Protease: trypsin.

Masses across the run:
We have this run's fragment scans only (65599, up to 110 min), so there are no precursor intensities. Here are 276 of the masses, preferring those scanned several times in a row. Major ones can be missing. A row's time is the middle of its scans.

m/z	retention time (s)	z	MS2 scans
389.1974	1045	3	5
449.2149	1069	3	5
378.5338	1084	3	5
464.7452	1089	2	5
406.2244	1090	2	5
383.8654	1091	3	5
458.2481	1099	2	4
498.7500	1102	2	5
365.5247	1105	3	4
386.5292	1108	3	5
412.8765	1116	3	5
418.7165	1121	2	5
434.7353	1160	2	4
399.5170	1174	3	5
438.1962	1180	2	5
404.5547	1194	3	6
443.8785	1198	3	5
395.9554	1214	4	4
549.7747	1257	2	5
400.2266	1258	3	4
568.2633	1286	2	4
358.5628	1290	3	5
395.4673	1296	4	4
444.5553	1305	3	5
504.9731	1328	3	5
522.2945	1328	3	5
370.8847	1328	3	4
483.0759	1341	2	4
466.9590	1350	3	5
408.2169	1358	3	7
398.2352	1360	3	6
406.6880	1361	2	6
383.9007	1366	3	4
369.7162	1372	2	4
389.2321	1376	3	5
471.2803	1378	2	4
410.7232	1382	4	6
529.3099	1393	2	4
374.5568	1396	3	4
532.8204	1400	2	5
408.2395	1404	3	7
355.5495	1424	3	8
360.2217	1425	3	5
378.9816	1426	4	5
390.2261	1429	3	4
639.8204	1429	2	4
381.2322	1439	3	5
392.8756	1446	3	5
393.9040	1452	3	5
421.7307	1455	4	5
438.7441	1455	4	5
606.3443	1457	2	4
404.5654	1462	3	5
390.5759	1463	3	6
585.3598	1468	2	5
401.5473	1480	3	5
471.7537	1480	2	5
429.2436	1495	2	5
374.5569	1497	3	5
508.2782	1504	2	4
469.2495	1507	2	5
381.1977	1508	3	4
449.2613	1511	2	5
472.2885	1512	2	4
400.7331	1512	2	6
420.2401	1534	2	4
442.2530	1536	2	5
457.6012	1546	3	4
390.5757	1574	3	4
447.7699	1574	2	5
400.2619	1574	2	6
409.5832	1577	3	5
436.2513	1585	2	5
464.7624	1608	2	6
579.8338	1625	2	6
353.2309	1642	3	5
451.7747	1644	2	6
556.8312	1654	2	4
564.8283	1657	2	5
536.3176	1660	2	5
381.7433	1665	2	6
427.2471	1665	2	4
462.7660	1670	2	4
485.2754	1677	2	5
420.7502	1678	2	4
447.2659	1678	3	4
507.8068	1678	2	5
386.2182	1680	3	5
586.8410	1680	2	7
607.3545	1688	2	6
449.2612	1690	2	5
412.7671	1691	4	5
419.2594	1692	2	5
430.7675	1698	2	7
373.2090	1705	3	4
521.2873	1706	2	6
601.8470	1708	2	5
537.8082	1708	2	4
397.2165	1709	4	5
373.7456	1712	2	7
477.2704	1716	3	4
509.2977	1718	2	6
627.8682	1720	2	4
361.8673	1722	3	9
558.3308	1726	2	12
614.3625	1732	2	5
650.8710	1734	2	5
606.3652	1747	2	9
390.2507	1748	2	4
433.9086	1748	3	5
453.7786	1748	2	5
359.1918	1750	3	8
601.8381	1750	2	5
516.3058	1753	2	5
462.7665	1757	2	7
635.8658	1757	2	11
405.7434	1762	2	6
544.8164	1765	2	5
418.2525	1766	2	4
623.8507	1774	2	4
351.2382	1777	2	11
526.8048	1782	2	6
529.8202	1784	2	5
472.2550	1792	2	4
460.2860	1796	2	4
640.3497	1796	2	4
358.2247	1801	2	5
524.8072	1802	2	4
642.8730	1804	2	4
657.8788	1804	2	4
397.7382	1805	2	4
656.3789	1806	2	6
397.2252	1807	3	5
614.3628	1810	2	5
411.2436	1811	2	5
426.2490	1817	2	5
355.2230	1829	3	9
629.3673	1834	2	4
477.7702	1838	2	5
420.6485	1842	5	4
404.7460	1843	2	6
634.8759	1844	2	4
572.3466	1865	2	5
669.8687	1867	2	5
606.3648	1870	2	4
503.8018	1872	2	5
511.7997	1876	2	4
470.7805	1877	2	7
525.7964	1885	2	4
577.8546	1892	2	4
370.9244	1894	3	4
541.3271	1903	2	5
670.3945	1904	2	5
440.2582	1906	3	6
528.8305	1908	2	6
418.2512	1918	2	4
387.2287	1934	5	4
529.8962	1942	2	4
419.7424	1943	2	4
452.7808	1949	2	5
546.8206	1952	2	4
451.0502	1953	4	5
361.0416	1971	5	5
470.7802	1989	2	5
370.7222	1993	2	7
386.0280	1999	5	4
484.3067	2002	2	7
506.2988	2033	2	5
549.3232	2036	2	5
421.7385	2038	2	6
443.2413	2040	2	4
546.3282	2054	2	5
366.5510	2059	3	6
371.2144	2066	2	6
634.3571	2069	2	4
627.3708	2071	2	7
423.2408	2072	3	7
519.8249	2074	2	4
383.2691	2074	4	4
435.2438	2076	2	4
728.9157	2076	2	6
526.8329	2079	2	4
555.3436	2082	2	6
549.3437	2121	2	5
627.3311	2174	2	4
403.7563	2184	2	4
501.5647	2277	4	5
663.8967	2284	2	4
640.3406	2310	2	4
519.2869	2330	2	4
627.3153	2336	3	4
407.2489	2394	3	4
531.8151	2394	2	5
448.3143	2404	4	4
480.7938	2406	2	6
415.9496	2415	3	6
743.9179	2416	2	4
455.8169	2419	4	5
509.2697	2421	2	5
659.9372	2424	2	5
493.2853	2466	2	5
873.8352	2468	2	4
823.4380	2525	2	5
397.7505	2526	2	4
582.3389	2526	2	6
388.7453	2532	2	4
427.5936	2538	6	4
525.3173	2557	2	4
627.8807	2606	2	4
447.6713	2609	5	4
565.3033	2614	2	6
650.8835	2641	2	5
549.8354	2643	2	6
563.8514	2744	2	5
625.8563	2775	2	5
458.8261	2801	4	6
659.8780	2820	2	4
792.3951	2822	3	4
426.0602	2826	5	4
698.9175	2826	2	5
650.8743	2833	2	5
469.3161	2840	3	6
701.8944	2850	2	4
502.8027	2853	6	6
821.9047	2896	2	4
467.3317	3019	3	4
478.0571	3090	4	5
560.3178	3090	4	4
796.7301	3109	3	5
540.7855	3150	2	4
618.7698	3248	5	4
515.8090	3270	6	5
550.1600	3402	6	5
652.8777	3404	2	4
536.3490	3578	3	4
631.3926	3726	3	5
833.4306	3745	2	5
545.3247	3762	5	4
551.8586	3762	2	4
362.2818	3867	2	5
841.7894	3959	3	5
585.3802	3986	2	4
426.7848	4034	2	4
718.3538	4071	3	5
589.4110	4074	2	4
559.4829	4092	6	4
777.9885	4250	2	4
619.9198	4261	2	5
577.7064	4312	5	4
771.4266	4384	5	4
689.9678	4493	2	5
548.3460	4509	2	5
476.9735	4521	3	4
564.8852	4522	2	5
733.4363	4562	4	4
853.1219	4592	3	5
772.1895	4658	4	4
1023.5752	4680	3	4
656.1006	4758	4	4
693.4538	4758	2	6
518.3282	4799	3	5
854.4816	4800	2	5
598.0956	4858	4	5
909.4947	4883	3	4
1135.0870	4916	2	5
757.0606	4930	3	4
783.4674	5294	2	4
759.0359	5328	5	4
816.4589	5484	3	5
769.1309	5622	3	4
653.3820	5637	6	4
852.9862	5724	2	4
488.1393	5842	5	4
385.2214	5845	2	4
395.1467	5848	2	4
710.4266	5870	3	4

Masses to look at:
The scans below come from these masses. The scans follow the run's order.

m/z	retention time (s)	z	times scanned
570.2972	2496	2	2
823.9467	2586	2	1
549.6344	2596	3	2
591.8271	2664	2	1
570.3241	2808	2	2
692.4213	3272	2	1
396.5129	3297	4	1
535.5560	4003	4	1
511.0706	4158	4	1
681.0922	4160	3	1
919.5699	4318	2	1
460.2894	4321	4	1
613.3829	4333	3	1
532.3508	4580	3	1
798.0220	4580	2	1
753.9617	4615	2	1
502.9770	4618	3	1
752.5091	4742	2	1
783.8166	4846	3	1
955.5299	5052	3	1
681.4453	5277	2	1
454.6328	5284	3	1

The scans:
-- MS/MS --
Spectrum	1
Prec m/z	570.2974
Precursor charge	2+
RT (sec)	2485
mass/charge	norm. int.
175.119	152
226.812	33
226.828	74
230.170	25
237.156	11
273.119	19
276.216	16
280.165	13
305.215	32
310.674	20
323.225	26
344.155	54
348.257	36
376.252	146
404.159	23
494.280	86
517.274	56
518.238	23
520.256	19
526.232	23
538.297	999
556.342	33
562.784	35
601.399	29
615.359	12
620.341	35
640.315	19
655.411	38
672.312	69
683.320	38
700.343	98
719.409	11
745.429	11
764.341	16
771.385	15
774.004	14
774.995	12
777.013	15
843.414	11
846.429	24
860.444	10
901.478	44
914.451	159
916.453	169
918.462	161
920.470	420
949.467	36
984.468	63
Fragment ions:
175.119 y1
273.119 y2-NH3
305.215 whole tag
348.257 a1
376.252 b1
404.159 y3-NH3
520.256 y4
538.297 precursor-CH4SO^2
556.342 b3-CH4SO
620.341 b3
655.411 b4-CH4SO
700.343 y6-CH4SO
719.409 b4
764.341 y6
901.478 b6-CH4SO
Ranking: {"[TMTpro]-APM[Oxidation]VMDR": "90%"}

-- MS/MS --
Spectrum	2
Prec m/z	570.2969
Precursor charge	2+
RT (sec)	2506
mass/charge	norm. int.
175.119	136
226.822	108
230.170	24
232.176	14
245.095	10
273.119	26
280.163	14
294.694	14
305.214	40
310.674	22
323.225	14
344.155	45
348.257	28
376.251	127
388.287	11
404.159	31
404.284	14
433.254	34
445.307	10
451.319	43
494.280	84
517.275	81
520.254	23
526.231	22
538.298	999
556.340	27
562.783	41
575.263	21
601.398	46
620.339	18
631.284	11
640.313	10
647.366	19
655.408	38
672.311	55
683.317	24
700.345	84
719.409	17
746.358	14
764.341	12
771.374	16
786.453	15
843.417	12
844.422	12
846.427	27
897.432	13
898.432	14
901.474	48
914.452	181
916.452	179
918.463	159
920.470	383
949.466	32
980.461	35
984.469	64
The same precursor as scan 1 and at about the same time. The peaks in common include that scan's b1, b3, b4, y1, y4 and y6.
Fragment ions:
175.119 y1
273.119 y2-NH3
305.214 whole tag
348.257 a1
376.251 b1
404.159 y3-NH3
445.307 a2
520.254 y4
538.298 precursor-CH4SO^2
556.340 b3-CH4SO
620.339 b3
655.408 b4-CH4SO
700.345 y6-CH4SO
719.409 b4
764.341 y6
786.453 b5-CH4SO
901.474 b6-CH4SO
Ranking: {"[TMTpro]-APM[Oxidation]VMDR": "90%"}

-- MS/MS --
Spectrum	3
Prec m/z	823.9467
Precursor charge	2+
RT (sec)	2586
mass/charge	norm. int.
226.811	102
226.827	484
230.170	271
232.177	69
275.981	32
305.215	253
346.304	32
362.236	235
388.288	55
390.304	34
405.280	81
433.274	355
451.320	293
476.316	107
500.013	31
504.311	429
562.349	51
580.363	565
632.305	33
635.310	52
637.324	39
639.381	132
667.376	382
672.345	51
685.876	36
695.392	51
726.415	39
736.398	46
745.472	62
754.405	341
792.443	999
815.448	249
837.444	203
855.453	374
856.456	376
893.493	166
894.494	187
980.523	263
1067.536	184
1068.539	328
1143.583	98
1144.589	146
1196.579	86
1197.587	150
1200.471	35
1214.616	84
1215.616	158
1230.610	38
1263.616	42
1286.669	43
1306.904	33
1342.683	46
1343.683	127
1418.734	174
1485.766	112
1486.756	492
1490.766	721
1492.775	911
Fragment ions:
305.215 whole tag
362.236 b1
405.280 a2
433.274 b2
451.320 y1
476.316 a3
504.311 b3
562.349 y2-H2O
580.363 y2
639.381 a4
667.376 b4
695.392 y3
726.415 a5
736.398 b5-H2O
754.405 b5
792.443 y4
837.444 b6-H2O
855.453 b6
856.456 b6 13C
893.493 y5
894.494 y5 13C
980.523 y6
1067.536 b8
1143.583 y7
1196.579 b9
1197.587 y8-NH3
1214.616 y8
Ranking: {"[TMTpro]-GAAYSTPDEK[TMTpro]": "99%"}

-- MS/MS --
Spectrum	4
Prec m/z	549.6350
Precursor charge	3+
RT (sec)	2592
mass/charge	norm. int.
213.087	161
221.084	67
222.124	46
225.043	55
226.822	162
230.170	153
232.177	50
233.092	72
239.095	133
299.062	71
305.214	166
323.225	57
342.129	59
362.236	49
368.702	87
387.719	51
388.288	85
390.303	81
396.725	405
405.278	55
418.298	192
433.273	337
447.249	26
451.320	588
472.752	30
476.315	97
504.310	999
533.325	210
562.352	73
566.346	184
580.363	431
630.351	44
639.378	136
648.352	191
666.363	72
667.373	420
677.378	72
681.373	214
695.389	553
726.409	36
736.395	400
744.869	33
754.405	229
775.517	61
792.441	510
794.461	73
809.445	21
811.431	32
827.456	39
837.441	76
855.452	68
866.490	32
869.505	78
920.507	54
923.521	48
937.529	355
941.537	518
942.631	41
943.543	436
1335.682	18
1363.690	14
Same neutral mass as scan 3, in a different charge state and at about the same time. Shared peaks include that scan's b3, b4, b5, b6, y1, y2, y3 and y4.
Fragment ions:
213.087 PD internal
305.214 whole tag
342.129 PDE internal
362.236 b1
387.719 y4-H2O^2
396.725 y4^2
405.278 a2
433.273 b2
447.249 y5^2
451.320 y1
476.315 a3
504.310 b3
562.352 y2-H2O
580.363 y2
639.378 a4
667.373 b4
677.378 y3-H2O
695.389 y3
726.409 a5
736.395 b5-H2O
754.405 b5
792.441 y4
827.456 a6
837.441 b6-H2O
855.452 b6
Ranking: {"[TMTpro]-GAAYSTPDEK[TMTpro]": "99%"}

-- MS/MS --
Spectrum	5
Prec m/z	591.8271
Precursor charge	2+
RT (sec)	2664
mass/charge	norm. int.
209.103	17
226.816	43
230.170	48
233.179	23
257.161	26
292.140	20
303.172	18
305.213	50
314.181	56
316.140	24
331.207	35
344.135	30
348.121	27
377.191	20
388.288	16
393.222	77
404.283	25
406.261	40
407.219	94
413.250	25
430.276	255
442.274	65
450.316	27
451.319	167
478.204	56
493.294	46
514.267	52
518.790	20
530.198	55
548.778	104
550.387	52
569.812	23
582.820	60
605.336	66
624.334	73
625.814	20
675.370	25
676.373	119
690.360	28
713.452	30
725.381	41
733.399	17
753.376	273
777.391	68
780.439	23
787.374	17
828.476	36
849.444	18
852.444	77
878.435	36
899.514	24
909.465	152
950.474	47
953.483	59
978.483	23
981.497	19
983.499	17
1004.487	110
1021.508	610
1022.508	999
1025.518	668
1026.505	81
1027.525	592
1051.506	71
Fragment ions:
257.161 y2-NH3
305.213 whole tag
314.181 y3-NH3
331.207 y3
406.261 b1
413.250 y4-NH3
430.276 y4
493.294 b2
582.820 precursor-H2O^2
624.334 b3
690.360 y6
725.381 a4
753.376 b4
777.391 y7
852.444 b5
909.465 b6
Ranking: {"[TMTpro]-TSMEVGVR": "99%"}

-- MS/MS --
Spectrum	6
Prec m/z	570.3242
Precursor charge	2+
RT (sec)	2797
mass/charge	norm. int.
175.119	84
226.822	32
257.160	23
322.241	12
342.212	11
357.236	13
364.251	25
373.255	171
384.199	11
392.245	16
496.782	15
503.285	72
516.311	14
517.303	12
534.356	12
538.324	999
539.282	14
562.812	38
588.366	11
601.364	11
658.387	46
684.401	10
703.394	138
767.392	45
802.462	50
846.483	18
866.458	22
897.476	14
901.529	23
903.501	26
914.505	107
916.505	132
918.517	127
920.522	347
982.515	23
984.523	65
Fragment ions:
175.119 y1
257.160 y2-NH3
364.251 a1
373.255 y3
392.245 b1
538.324 precursor-CH4SO^2
539.282 b2
588.366 b3-CH4SO
601.364 y5
684.401 y6-CH4SO
703.394 b4-CH4SO
767.392 b4
802.462 b5-CH4SO
866.458 b5
901.529 b6-CH4SO
Ranking: {"[TMTpro]-SM[Oxidation]LDVVR": "90%"}

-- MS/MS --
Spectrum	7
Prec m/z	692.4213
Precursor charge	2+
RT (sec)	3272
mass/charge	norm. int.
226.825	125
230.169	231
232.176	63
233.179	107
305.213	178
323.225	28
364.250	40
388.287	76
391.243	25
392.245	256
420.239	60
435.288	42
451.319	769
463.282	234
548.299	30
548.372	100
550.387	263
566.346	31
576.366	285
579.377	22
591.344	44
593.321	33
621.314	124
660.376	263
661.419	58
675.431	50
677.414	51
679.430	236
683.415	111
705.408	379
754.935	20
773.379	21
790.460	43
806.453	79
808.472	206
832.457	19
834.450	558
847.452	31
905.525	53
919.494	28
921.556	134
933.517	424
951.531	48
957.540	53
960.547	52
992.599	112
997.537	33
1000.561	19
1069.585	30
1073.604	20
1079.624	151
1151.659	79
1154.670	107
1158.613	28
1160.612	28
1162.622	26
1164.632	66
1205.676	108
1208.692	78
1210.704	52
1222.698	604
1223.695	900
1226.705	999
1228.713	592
Fragment ions:
305.213 whole tag
364.250 a1
392.245 b1
435.288 a2
451.319 y1
463.282 b2
548.372 a3
550.387 y2
576.366 b3
661.419 y3-H2O
677.414 a4
679.430 y3
683.415 precursor-H2O^2
705.408 b4
790.460 y4-H2O
806.453 a5
808.472 y4
834.450 b5
905.525 a6
921.556 y5
933.517 b6
992.599 y6
Ranking: {"[TMTpro]-SALEEVK[TMTpro]": "60%", "[TMTpro]-SAIEEVK[TMTpro]": "35%"}
Leucine and isoleucine cannot be told apart here.

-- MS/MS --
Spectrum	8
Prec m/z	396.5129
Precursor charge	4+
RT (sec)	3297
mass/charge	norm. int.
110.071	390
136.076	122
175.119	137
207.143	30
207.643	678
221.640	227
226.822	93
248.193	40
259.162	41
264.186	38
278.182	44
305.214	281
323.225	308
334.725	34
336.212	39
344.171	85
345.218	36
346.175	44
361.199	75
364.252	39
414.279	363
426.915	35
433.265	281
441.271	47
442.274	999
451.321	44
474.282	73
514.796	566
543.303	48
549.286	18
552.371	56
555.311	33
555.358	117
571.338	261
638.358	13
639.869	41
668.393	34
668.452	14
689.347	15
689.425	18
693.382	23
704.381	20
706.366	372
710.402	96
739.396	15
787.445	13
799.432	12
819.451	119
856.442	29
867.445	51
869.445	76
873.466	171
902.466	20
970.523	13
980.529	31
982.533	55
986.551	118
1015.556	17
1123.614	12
Fragment ions:
110.071 imm(H)
221.640 b1^2
278.182 b2^2
305.214 whole tag
334.725 b3^2
336.212 y3-H2O^2
345.218 y3^2
414.279 a1
442.274 b1
451.321 y1
552.371 y2
555.358 b2
689.425 y3
Ranking: {"[TMTpro]-HLIILHTK[TMTpro]": "98%"}

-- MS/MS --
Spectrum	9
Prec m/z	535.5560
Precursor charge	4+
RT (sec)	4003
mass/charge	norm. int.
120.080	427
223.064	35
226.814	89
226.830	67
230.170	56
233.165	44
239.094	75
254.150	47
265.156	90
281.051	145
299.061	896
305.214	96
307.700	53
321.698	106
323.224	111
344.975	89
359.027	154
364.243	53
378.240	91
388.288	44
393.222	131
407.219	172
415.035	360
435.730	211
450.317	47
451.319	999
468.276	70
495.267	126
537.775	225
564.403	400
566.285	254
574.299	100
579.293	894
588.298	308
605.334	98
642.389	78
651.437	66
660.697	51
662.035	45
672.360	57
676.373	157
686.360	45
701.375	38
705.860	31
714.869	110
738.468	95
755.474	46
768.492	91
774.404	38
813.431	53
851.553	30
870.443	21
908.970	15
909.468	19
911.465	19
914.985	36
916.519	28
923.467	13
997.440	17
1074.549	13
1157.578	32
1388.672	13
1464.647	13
Fragment ions:
120.080 imm(F)
254.150 PVG internal
305.214 whole tag
407.219 b4^2
435.730 b5^2
451.319 y1
468.276 b1
537.775 b7^2
564.403 y2
579.293 b8-H2O^2
588.298 b8^2
605.334 b2
676.373 b3
686.360 b10^2
705.860 b11-H2O^2
714.869 b11^2
768.492 y4
813.431 b4
1074.549 b7
1157.578 b8-H2O
Ranking: {"[TMTpro]-YHAHGFGTPVGFLK[TMTpro]": "99%"}

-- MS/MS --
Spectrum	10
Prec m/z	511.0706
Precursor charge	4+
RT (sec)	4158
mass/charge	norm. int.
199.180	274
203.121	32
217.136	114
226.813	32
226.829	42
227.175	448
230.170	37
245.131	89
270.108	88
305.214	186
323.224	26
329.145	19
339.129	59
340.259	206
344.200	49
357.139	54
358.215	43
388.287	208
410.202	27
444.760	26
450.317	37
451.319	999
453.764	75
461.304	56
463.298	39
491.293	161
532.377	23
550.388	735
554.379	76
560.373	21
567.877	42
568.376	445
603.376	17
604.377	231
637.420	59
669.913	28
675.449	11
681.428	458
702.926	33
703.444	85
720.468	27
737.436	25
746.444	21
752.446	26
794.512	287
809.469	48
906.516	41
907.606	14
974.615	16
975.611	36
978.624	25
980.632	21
Fragment ions:
270.108 PGD internal
305.214 whole tag
357.139 PGDS internal
444.760 y6-H2O^2
451.319 y1
453.764 y6^2
463.298 a1
491.293 b1
532.377 y2-H2O
550.388 y2
568.376 b4^2
604.377 b2
637.420 y3
669.913 y7^2
675.449 a3
702.926 b7^2
703.444 b3
737.436 b8-H2O^2
746.444 b8^2
752.446 y4
809.469 y5
906.516 y6
Ranking: {"[TMTpro]-WLVK[TMTpro]PGDSVK[TMTpro]": "99%"}

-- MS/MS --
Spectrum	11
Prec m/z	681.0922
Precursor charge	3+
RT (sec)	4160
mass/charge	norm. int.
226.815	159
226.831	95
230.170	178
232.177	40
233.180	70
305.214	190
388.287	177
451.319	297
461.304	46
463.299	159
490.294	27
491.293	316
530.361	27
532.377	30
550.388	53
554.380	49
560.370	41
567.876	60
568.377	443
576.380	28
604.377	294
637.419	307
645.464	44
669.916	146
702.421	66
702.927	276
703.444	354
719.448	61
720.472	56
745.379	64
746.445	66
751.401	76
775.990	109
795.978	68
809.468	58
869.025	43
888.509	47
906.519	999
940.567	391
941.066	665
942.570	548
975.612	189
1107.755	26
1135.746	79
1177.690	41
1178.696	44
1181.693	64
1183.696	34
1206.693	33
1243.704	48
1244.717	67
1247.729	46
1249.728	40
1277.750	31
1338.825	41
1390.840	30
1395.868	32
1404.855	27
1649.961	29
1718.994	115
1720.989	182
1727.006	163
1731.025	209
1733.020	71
The same neutral mass as scan 10, in a different charge state and at about the same time. The peaks in common include that scan's b7^2, b8^2, y1, y2, y3, y5, y6 and y7^2.
Fragment ions:
305.214 whole tag
451.319 y1
463.299 a1
491.293 b1
530.361 K[TMTpro]P internal
532.377 y2-H2O
550.388 y2
568.377 b4^2
576.380 a2
604.377 b2
637.419 y3
645.464 LVK[TMTpro] internal
669.916 y7^2
702.927 b7^2
703.444 b3
719.448 y8^2
746.445 b8^2
775.990 y9^2
795.978 b9^2
809.468 y5
888.509 y6-H2O
906.519 y6
1107.755 a4
1135.746 b4
1338.825 y7
1404.855 b7
Ranking: {"[TMTpro]-WLVK[TMTpro]PGDSVK[TMTpro]": "99%"}

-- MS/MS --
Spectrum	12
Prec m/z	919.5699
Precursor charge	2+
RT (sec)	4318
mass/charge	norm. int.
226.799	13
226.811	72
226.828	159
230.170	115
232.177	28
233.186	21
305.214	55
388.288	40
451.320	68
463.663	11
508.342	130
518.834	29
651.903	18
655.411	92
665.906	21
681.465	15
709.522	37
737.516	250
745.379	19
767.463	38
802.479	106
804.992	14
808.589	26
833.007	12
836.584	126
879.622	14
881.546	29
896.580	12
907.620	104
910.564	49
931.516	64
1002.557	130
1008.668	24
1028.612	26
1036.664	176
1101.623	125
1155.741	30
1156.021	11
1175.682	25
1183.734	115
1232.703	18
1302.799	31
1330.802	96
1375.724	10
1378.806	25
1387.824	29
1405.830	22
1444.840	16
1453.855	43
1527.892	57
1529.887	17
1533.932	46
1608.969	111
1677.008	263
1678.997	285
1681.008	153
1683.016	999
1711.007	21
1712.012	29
Fragment ions:
305.214 whole tag
451.320 y1
508.342 y2
518.834 b4^2
655.411 y3
665.906 b6^2
709.522 a1
737.516 b1
802.479 y4
808.589 a2
836.584 b2
879.622 a3
907.620 b3
910.564 precursor-H2O^2
931.516 y5
1002.557 y6
1008.668 a4
1036.664 b4
1101.623 y7
1155.741 a5
1183.734 b5
1302.799 a6
1330.802 b6
1387.824 b7
Ranking: {"[TMTpro]-K[TMTpro]VAEFFGK[TMTpro]": "99%"}

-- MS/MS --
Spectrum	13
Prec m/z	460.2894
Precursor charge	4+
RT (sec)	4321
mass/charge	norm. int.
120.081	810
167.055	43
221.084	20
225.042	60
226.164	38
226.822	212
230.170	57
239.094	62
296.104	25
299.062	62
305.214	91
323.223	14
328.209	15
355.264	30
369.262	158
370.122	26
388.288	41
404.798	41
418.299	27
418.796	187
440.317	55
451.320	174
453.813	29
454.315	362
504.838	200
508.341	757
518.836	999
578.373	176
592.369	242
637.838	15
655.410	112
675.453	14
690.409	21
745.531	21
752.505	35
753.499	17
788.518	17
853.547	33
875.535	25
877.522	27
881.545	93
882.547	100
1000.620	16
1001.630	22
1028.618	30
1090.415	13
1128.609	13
Same neutral mass as scan 12, in a different charge state and at about the same time. Recurring here: scan 12's b4^2, y1, y2 and y3.
Fragment ions:
120.081 imm(F)
226.164 y1^2
305.214 whole tag
328.209 y3^2
369.262 b1^2
418.796 b2^2
451.320 y1
454.315 b3^2
508.341 y2
518.836 b4^2
592.369 b5^2
655.410 y3
Ranking: {"[TMTpro]-K[TMTpro]VAEFFGK[TMTpro]": "99%"}

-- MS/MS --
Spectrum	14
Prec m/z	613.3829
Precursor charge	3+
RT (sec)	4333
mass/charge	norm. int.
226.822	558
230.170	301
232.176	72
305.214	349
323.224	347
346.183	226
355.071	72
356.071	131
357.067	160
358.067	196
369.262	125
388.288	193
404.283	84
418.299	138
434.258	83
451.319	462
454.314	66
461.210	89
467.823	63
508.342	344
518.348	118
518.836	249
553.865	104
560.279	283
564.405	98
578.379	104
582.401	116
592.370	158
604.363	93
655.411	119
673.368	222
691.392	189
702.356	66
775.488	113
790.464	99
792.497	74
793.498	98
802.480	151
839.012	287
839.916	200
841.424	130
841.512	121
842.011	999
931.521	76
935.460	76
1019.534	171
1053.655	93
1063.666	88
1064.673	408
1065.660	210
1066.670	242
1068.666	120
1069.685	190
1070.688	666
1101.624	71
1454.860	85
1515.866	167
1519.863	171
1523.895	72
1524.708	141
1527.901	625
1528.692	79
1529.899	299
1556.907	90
The same neutral mass as scan 12, in a different charge state and at about the same time. Shared peaks include scan 12's b4^2, y1, y2, y3, y4, y5 and y7.
Fragment ions:
305.214 whole tag
369.262 b1^2
451.319 y1
454.314 b3^2
508.342 y2
518.836 b4^2
592.370 b5^2
655.411 y3
802.480 y4
931.521 y5
1101.624 y7
Ranking: {"[TMTpro]-K[TMTpro]VAEFFGK[TMTpro]": "90%"}

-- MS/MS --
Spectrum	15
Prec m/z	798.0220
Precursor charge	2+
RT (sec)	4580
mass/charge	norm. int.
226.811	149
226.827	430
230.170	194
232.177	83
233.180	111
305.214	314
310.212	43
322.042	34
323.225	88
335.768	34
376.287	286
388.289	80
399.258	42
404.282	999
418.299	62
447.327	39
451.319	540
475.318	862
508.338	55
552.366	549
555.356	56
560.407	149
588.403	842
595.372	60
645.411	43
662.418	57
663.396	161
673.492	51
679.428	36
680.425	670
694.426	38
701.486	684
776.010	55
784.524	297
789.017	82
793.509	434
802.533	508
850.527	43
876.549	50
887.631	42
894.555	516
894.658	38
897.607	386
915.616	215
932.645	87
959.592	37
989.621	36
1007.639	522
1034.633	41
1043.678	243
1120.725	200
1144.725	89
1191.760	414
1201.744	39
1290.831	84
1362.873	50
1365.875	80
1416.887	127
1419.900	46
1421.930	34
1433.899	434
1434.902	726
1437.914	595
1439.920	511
Fragment ions:
305.214 whole tag
376.287 a1
399.258 AILT internal
404.282 b1
447.327 a2
451.319 y1
475.318 b2
552.366 y2
560.407 a3
588.403 b3
662.418 y3-H2O
663.396 y3-NH3
673.492 a4
680.425 y3
701.486 b4
784.524 b5-H2O
789.017 precursor-H2O^2
793.509 y4
802.533 b5
876.549 y5-H2O
894.555 y5
897.607 b6-H2O
915.616 b6
989.621 y6-H2O
1007.639 y6
1043.678 b7
1120.725 y7
1144.725 b8
1191.760 y8
Ranking: {"[TMTpro]-VAILTIQTK[TMTpro]": "99%"}

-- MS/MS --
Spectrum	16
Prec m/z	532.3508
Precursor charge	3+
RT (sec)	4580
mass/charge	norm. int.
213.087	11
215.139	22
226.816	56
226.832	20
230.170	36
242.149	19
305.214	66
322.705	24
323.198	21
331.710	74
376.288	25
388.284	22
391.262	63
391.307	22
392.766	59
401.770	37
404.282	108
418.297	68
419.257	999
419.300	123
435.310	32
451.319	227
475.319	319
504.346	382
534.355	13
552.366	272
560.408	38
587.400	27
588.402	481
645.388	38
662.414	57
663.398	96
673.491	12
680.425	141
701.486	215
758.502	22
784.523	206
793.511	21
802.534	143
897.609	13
The same neutral mass as scan 15, at another charge and at about the same time. Recurring here: scan 15's b2, b3, b4, b5, y1, y2, y3 and y4.
Fragment ions:
215.139 LT internal
242.149 IQ internal
305.214 whole tag
331.710 y3-H2O^2
376.288 a1
404.282 b1
451.319 y1
475.319 b2
534.355 y2-H2O
552.366 y2
560.408 a3
588.402 b3
662.414 y3-H2O
663.398 y3-NH3
673.491 a4
680.425 y3
701.486 b4
784.523 b5-H2O
793.511 y4
802.534 b5
897.609 b6-H2O
Ranking: {"[TMTpro]-VAILTIQTK[TMTpro]": "99%"}

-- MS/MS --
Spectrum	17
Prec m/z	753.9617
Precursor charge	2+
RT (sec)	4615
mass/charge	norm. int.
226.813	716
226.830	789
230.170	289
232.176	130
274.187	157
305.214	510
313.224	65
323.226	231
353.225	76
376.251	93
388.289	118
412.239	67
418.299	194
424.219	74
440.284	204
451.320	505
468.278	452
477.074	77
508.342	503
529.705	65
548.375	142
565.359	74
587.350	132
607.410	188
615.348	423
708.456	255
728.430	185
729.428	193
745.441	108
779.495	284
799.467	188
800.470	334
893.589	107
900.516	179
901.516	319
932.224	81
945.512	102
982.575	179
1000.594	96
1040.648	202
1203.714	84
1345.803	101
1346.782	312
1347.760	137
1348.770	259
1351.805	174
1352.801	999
Fragment ions:
305.214 whole tag
440.284 a1
451.320 y1
468.278 b1
508.342 y2
587.350 a2
607.410 y3
615.348 b2
708.456 y4
728.430 b3
779.495 y5
799.467 b4
900.516 b5
Ranking: {"[TMTpro]-YFLATVGK[TMTpro]": "99%"}

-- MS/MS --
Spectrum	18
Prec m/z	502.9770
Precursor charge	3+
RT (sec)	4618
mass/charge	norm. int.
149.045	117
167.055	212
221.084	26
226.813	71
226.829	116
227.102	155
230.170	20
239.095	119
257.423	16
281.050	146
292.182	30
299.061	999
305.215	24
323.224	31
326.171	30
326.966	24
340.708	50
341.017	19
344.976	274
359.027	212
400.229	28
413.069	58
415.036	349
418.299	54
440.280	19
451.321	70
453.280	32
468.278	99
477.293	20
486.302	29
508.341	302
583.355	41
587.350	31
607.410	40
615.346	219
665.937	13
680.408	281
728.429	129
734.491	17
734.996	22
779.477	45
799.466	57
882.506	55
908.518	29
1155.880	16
Same neutral mass as scan 17, at another charge and at about the same time. Shared peaks include scan 17's b1, b2, b3, b4, y1, y2 and y3.
Fragment ions:
305.215 whole tag
440.280 a1
451.321 y1
468.278 b1
508.341 y2
587.350 a2
607.410 y3
615.346 b2
728.429 b3
799.466 b4
882.506 b5-H2O
Ranking: {"[TMTpro]-YFLATVGK[TMTpro]": "99%"}

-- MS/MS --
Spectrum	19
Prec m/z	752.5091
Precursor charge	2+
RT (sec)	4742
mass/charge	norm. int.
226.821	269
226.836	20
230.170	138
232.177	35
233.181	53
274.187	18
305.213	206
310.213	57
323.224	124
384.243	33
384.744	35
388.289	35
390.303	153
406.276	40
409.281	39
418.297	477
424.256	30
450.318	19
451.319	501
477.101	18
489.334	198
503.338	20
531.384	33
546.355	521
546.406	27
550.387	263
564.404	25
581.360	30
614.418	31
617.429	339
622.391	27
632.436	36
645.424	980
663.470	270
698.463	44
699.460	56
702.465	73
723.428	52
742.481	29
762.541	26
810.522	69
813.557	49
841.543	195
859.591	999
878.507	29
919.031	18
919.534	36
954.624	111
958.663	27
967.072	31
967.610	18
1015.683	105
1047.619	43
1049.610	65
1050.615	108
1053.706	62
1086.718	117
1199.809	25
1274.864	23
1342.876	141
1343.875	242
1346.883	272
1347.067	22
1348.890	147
Fragment ions:
305.213 whole tag
310.213 PVI internal
390.303 a1
409.281 VPVI internal
418.297 b1
451.319 y1
489.334 b2
546.355 b3
550.387 y2
617.429 a4
645.424 b4
663.470 y3
742.481 b5
762.541 y4
841.543 b6
859.591 y5
954.624 b7
958.663 y6
1015.683 y7
1053.706 b8
1086.718 y8
Ranking: {"[TMTpro]-LAGVPVIVK[TMTpro]": "65%", "[TMTpro]-IAGVPVIVK[TMTpro]": "35%"}
Leucine and isoleucine cannot be told apart here.

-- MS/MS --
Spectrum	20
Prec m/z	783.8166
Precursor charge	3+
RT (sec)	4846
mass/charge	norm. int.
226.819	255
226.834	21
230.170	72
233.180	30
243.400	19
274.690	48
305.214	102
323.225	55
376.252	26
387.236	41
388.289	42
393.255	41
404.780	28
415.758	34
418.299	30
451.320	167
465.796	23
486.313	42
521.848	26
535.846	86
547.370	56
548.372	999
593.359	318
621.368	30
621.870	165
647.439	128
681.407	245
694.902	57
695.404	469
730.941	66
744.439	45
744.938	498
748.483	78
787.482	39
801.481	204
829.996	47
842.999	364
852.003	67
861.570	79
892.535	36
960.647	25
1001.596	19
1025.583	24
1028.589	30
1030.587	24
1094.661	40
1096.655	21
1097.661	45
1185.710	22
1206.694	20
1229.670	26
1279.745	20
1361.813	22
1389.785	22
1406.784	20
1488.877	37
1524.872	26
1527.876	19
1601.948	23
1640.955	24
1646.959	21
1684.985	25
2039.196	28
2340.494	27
Fragment ions:
274.690 y2^2
305.214 whole tag
376.252 b1
404.780 b2^2
451.320 y1
486.313 b3^2
535.846 b4^2
548.372 y2
593.359 b5^2
621.870 b6^2
647.439 y3
681.407 y10-NH3^2
695.404 b7^2
744.938 b8^2
748.483 y4
801.481 b9^2
842.999 b10-H2O^2
852.003 b10^2
861.570 y5
892.535 b11-H2O^2
960.647 y6
1185.710 b5
1279.745 y9
1488.877 b8
1524.872 y11-NH3
1601.948 b9
1684.985 b10-H2O
Ranking: {"[TMTpro]-AK[TMTpro]YVDGFVLTVPK[TMTpro]": "99%"}

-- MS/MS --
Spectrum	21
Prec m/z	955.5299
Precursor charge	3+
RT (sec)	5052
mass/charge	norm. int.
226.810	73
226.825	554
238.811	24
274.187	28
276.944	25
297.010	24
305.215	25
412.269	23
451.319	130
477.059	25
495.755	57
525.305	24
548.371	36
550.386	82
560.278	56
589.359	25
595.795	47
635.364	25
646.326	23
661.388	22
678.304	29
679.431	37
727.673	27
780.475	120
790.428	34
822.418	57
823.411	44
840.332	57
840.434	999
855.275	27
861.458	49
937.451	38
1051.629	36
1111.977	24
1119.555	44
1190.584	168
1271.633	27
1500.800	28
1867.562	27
Fragment ions:
305.215 whole tag
451.319 y1
525.305 PVLSQ internal
550.386 y2
661.388 b3
679.431 y3
780.475 y4
790.428 b4
861.458 b5
1051.629 y7
1119.555 b7
1190.584 b8
Ranking: {"[TMTpro]-IENEAEEAPVLSQVATVTEVK[TMTpro]": "99%"}

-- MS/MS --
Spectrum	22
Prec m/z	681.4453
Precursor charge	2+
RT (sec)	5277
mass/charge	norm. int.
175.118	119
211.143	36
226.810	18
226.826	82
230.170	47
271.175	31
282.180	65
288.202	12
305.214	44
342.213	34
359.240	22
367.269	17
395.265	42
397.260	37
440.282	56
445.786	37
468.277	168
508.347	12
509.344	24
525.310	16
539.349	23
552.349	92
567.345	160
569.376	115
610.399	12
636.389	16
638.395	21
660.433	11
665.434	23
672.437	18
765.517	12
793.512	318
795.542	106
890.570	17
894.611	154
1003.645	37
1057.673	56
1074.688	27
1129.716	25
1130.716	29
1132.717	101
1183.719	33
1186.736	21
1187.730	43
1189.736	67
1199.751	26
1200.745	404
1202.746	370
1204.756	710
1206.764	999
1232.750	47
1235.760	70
Fragment ions:
175.118 y1
271.175 y2-NH3
282.180 PLA internal
288.202 y2
305.214 whole tag
342.213 y3-NH3
359.240 y3
395.265 LPLA internal
440.282 a1
468.277 b1
539.349 a2
552.349 y5-NH3
567.345 b2
569.376 y5
665.434 y6-NH3
672.437 precursor-H2O^2
765.517 a4
793.512 b4
795.542 y7
890.570 b5
894.611 y8
1003.645 b6
1074.688 b7
Ranking: {"[TMTpro]-YVILPLALR": "99%"}

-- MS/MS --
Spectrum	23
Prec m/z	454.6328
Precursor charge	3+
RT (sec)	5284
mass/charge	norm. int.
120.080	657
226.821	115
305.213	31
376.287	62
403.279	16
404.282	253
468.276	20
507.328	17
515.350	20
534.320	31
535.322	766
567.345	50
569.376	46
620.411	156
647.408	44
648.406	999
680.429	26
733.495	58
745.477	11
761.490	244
Same neutral mass as scan 22, at another charge and at about the same time. The peaks in common include scan 22's b1, b2 and y5.
Fragment ions:
305.213 whole tag
468.276 b1
567.345 b2
569.376 y5
680.429 b3
Ranking: {"[TMTpro]-YVILPLALR": "90%"}

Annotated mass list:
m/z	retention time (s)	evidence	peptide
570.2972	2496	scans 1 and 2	[TMTpro]-APM[Oxidation]VMDR
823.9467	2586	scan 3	[TMTpro]-GAAYSTPDEK[TMTpro]
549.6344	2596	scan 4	[TMTpro]-GAAYSTPDEK[TMTpro]
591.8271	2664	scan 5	[TMTpro]-TSMEVGVR
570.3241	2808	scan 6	[TMTpro]-SM[Oxidation]LDVVR
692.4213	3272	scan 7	[TMTpro]-SALEEVK[TMTpro] (I or L uncertain)
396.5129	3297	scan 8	[TMTpro]-HLIILHTK[TMTpro]
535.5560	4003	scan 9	[TMTpro]-YHAHGFGTPVGFLK[TMTpro]
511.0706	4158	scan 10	[TMTpro]-WLVK[TMTpro]PGDSVK[TMTpro]
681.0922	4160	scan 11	[TMTpro]-WLVK[TMTpro]PGDSVK[TMTpro]
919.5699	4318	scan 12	[TMTpro]-K[TMTpro]VAEFFGK[TMTpro]
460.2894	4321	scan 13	[TMTpro]-K[TMTpro]VAEFFGK[TMTpro]
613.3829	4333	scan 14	[TMTpro]-K[TMTpro]VAEFFGK[TMTpro]
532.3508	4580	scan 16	[TMTpro]-VAILTIQTK[TMTpro]
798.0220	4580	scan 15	[TMTpro]-VAILTIQTK[TMTpro]
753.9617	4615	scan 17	[TMTpro]-YFLATVGK[TMTpro]
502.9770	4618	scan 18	[TMTpro]-YFLATVGK[TMTpro]
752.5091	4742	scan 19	[TMTpro]-LAGVPVIVK[TMTpro] (I or L uncertain)
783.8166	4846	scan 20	[TMTpro]-AK[TMTpro]YVDGFVLTVPK[TMTpro]
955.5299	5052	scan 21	[TMTpro]-IENEAEEAPVLSQVATVTEVK[TMTpro]
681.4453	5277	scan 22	[TMTpro]-YVILPLALR
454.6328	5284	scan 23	[TMTpro]-YVILPLALR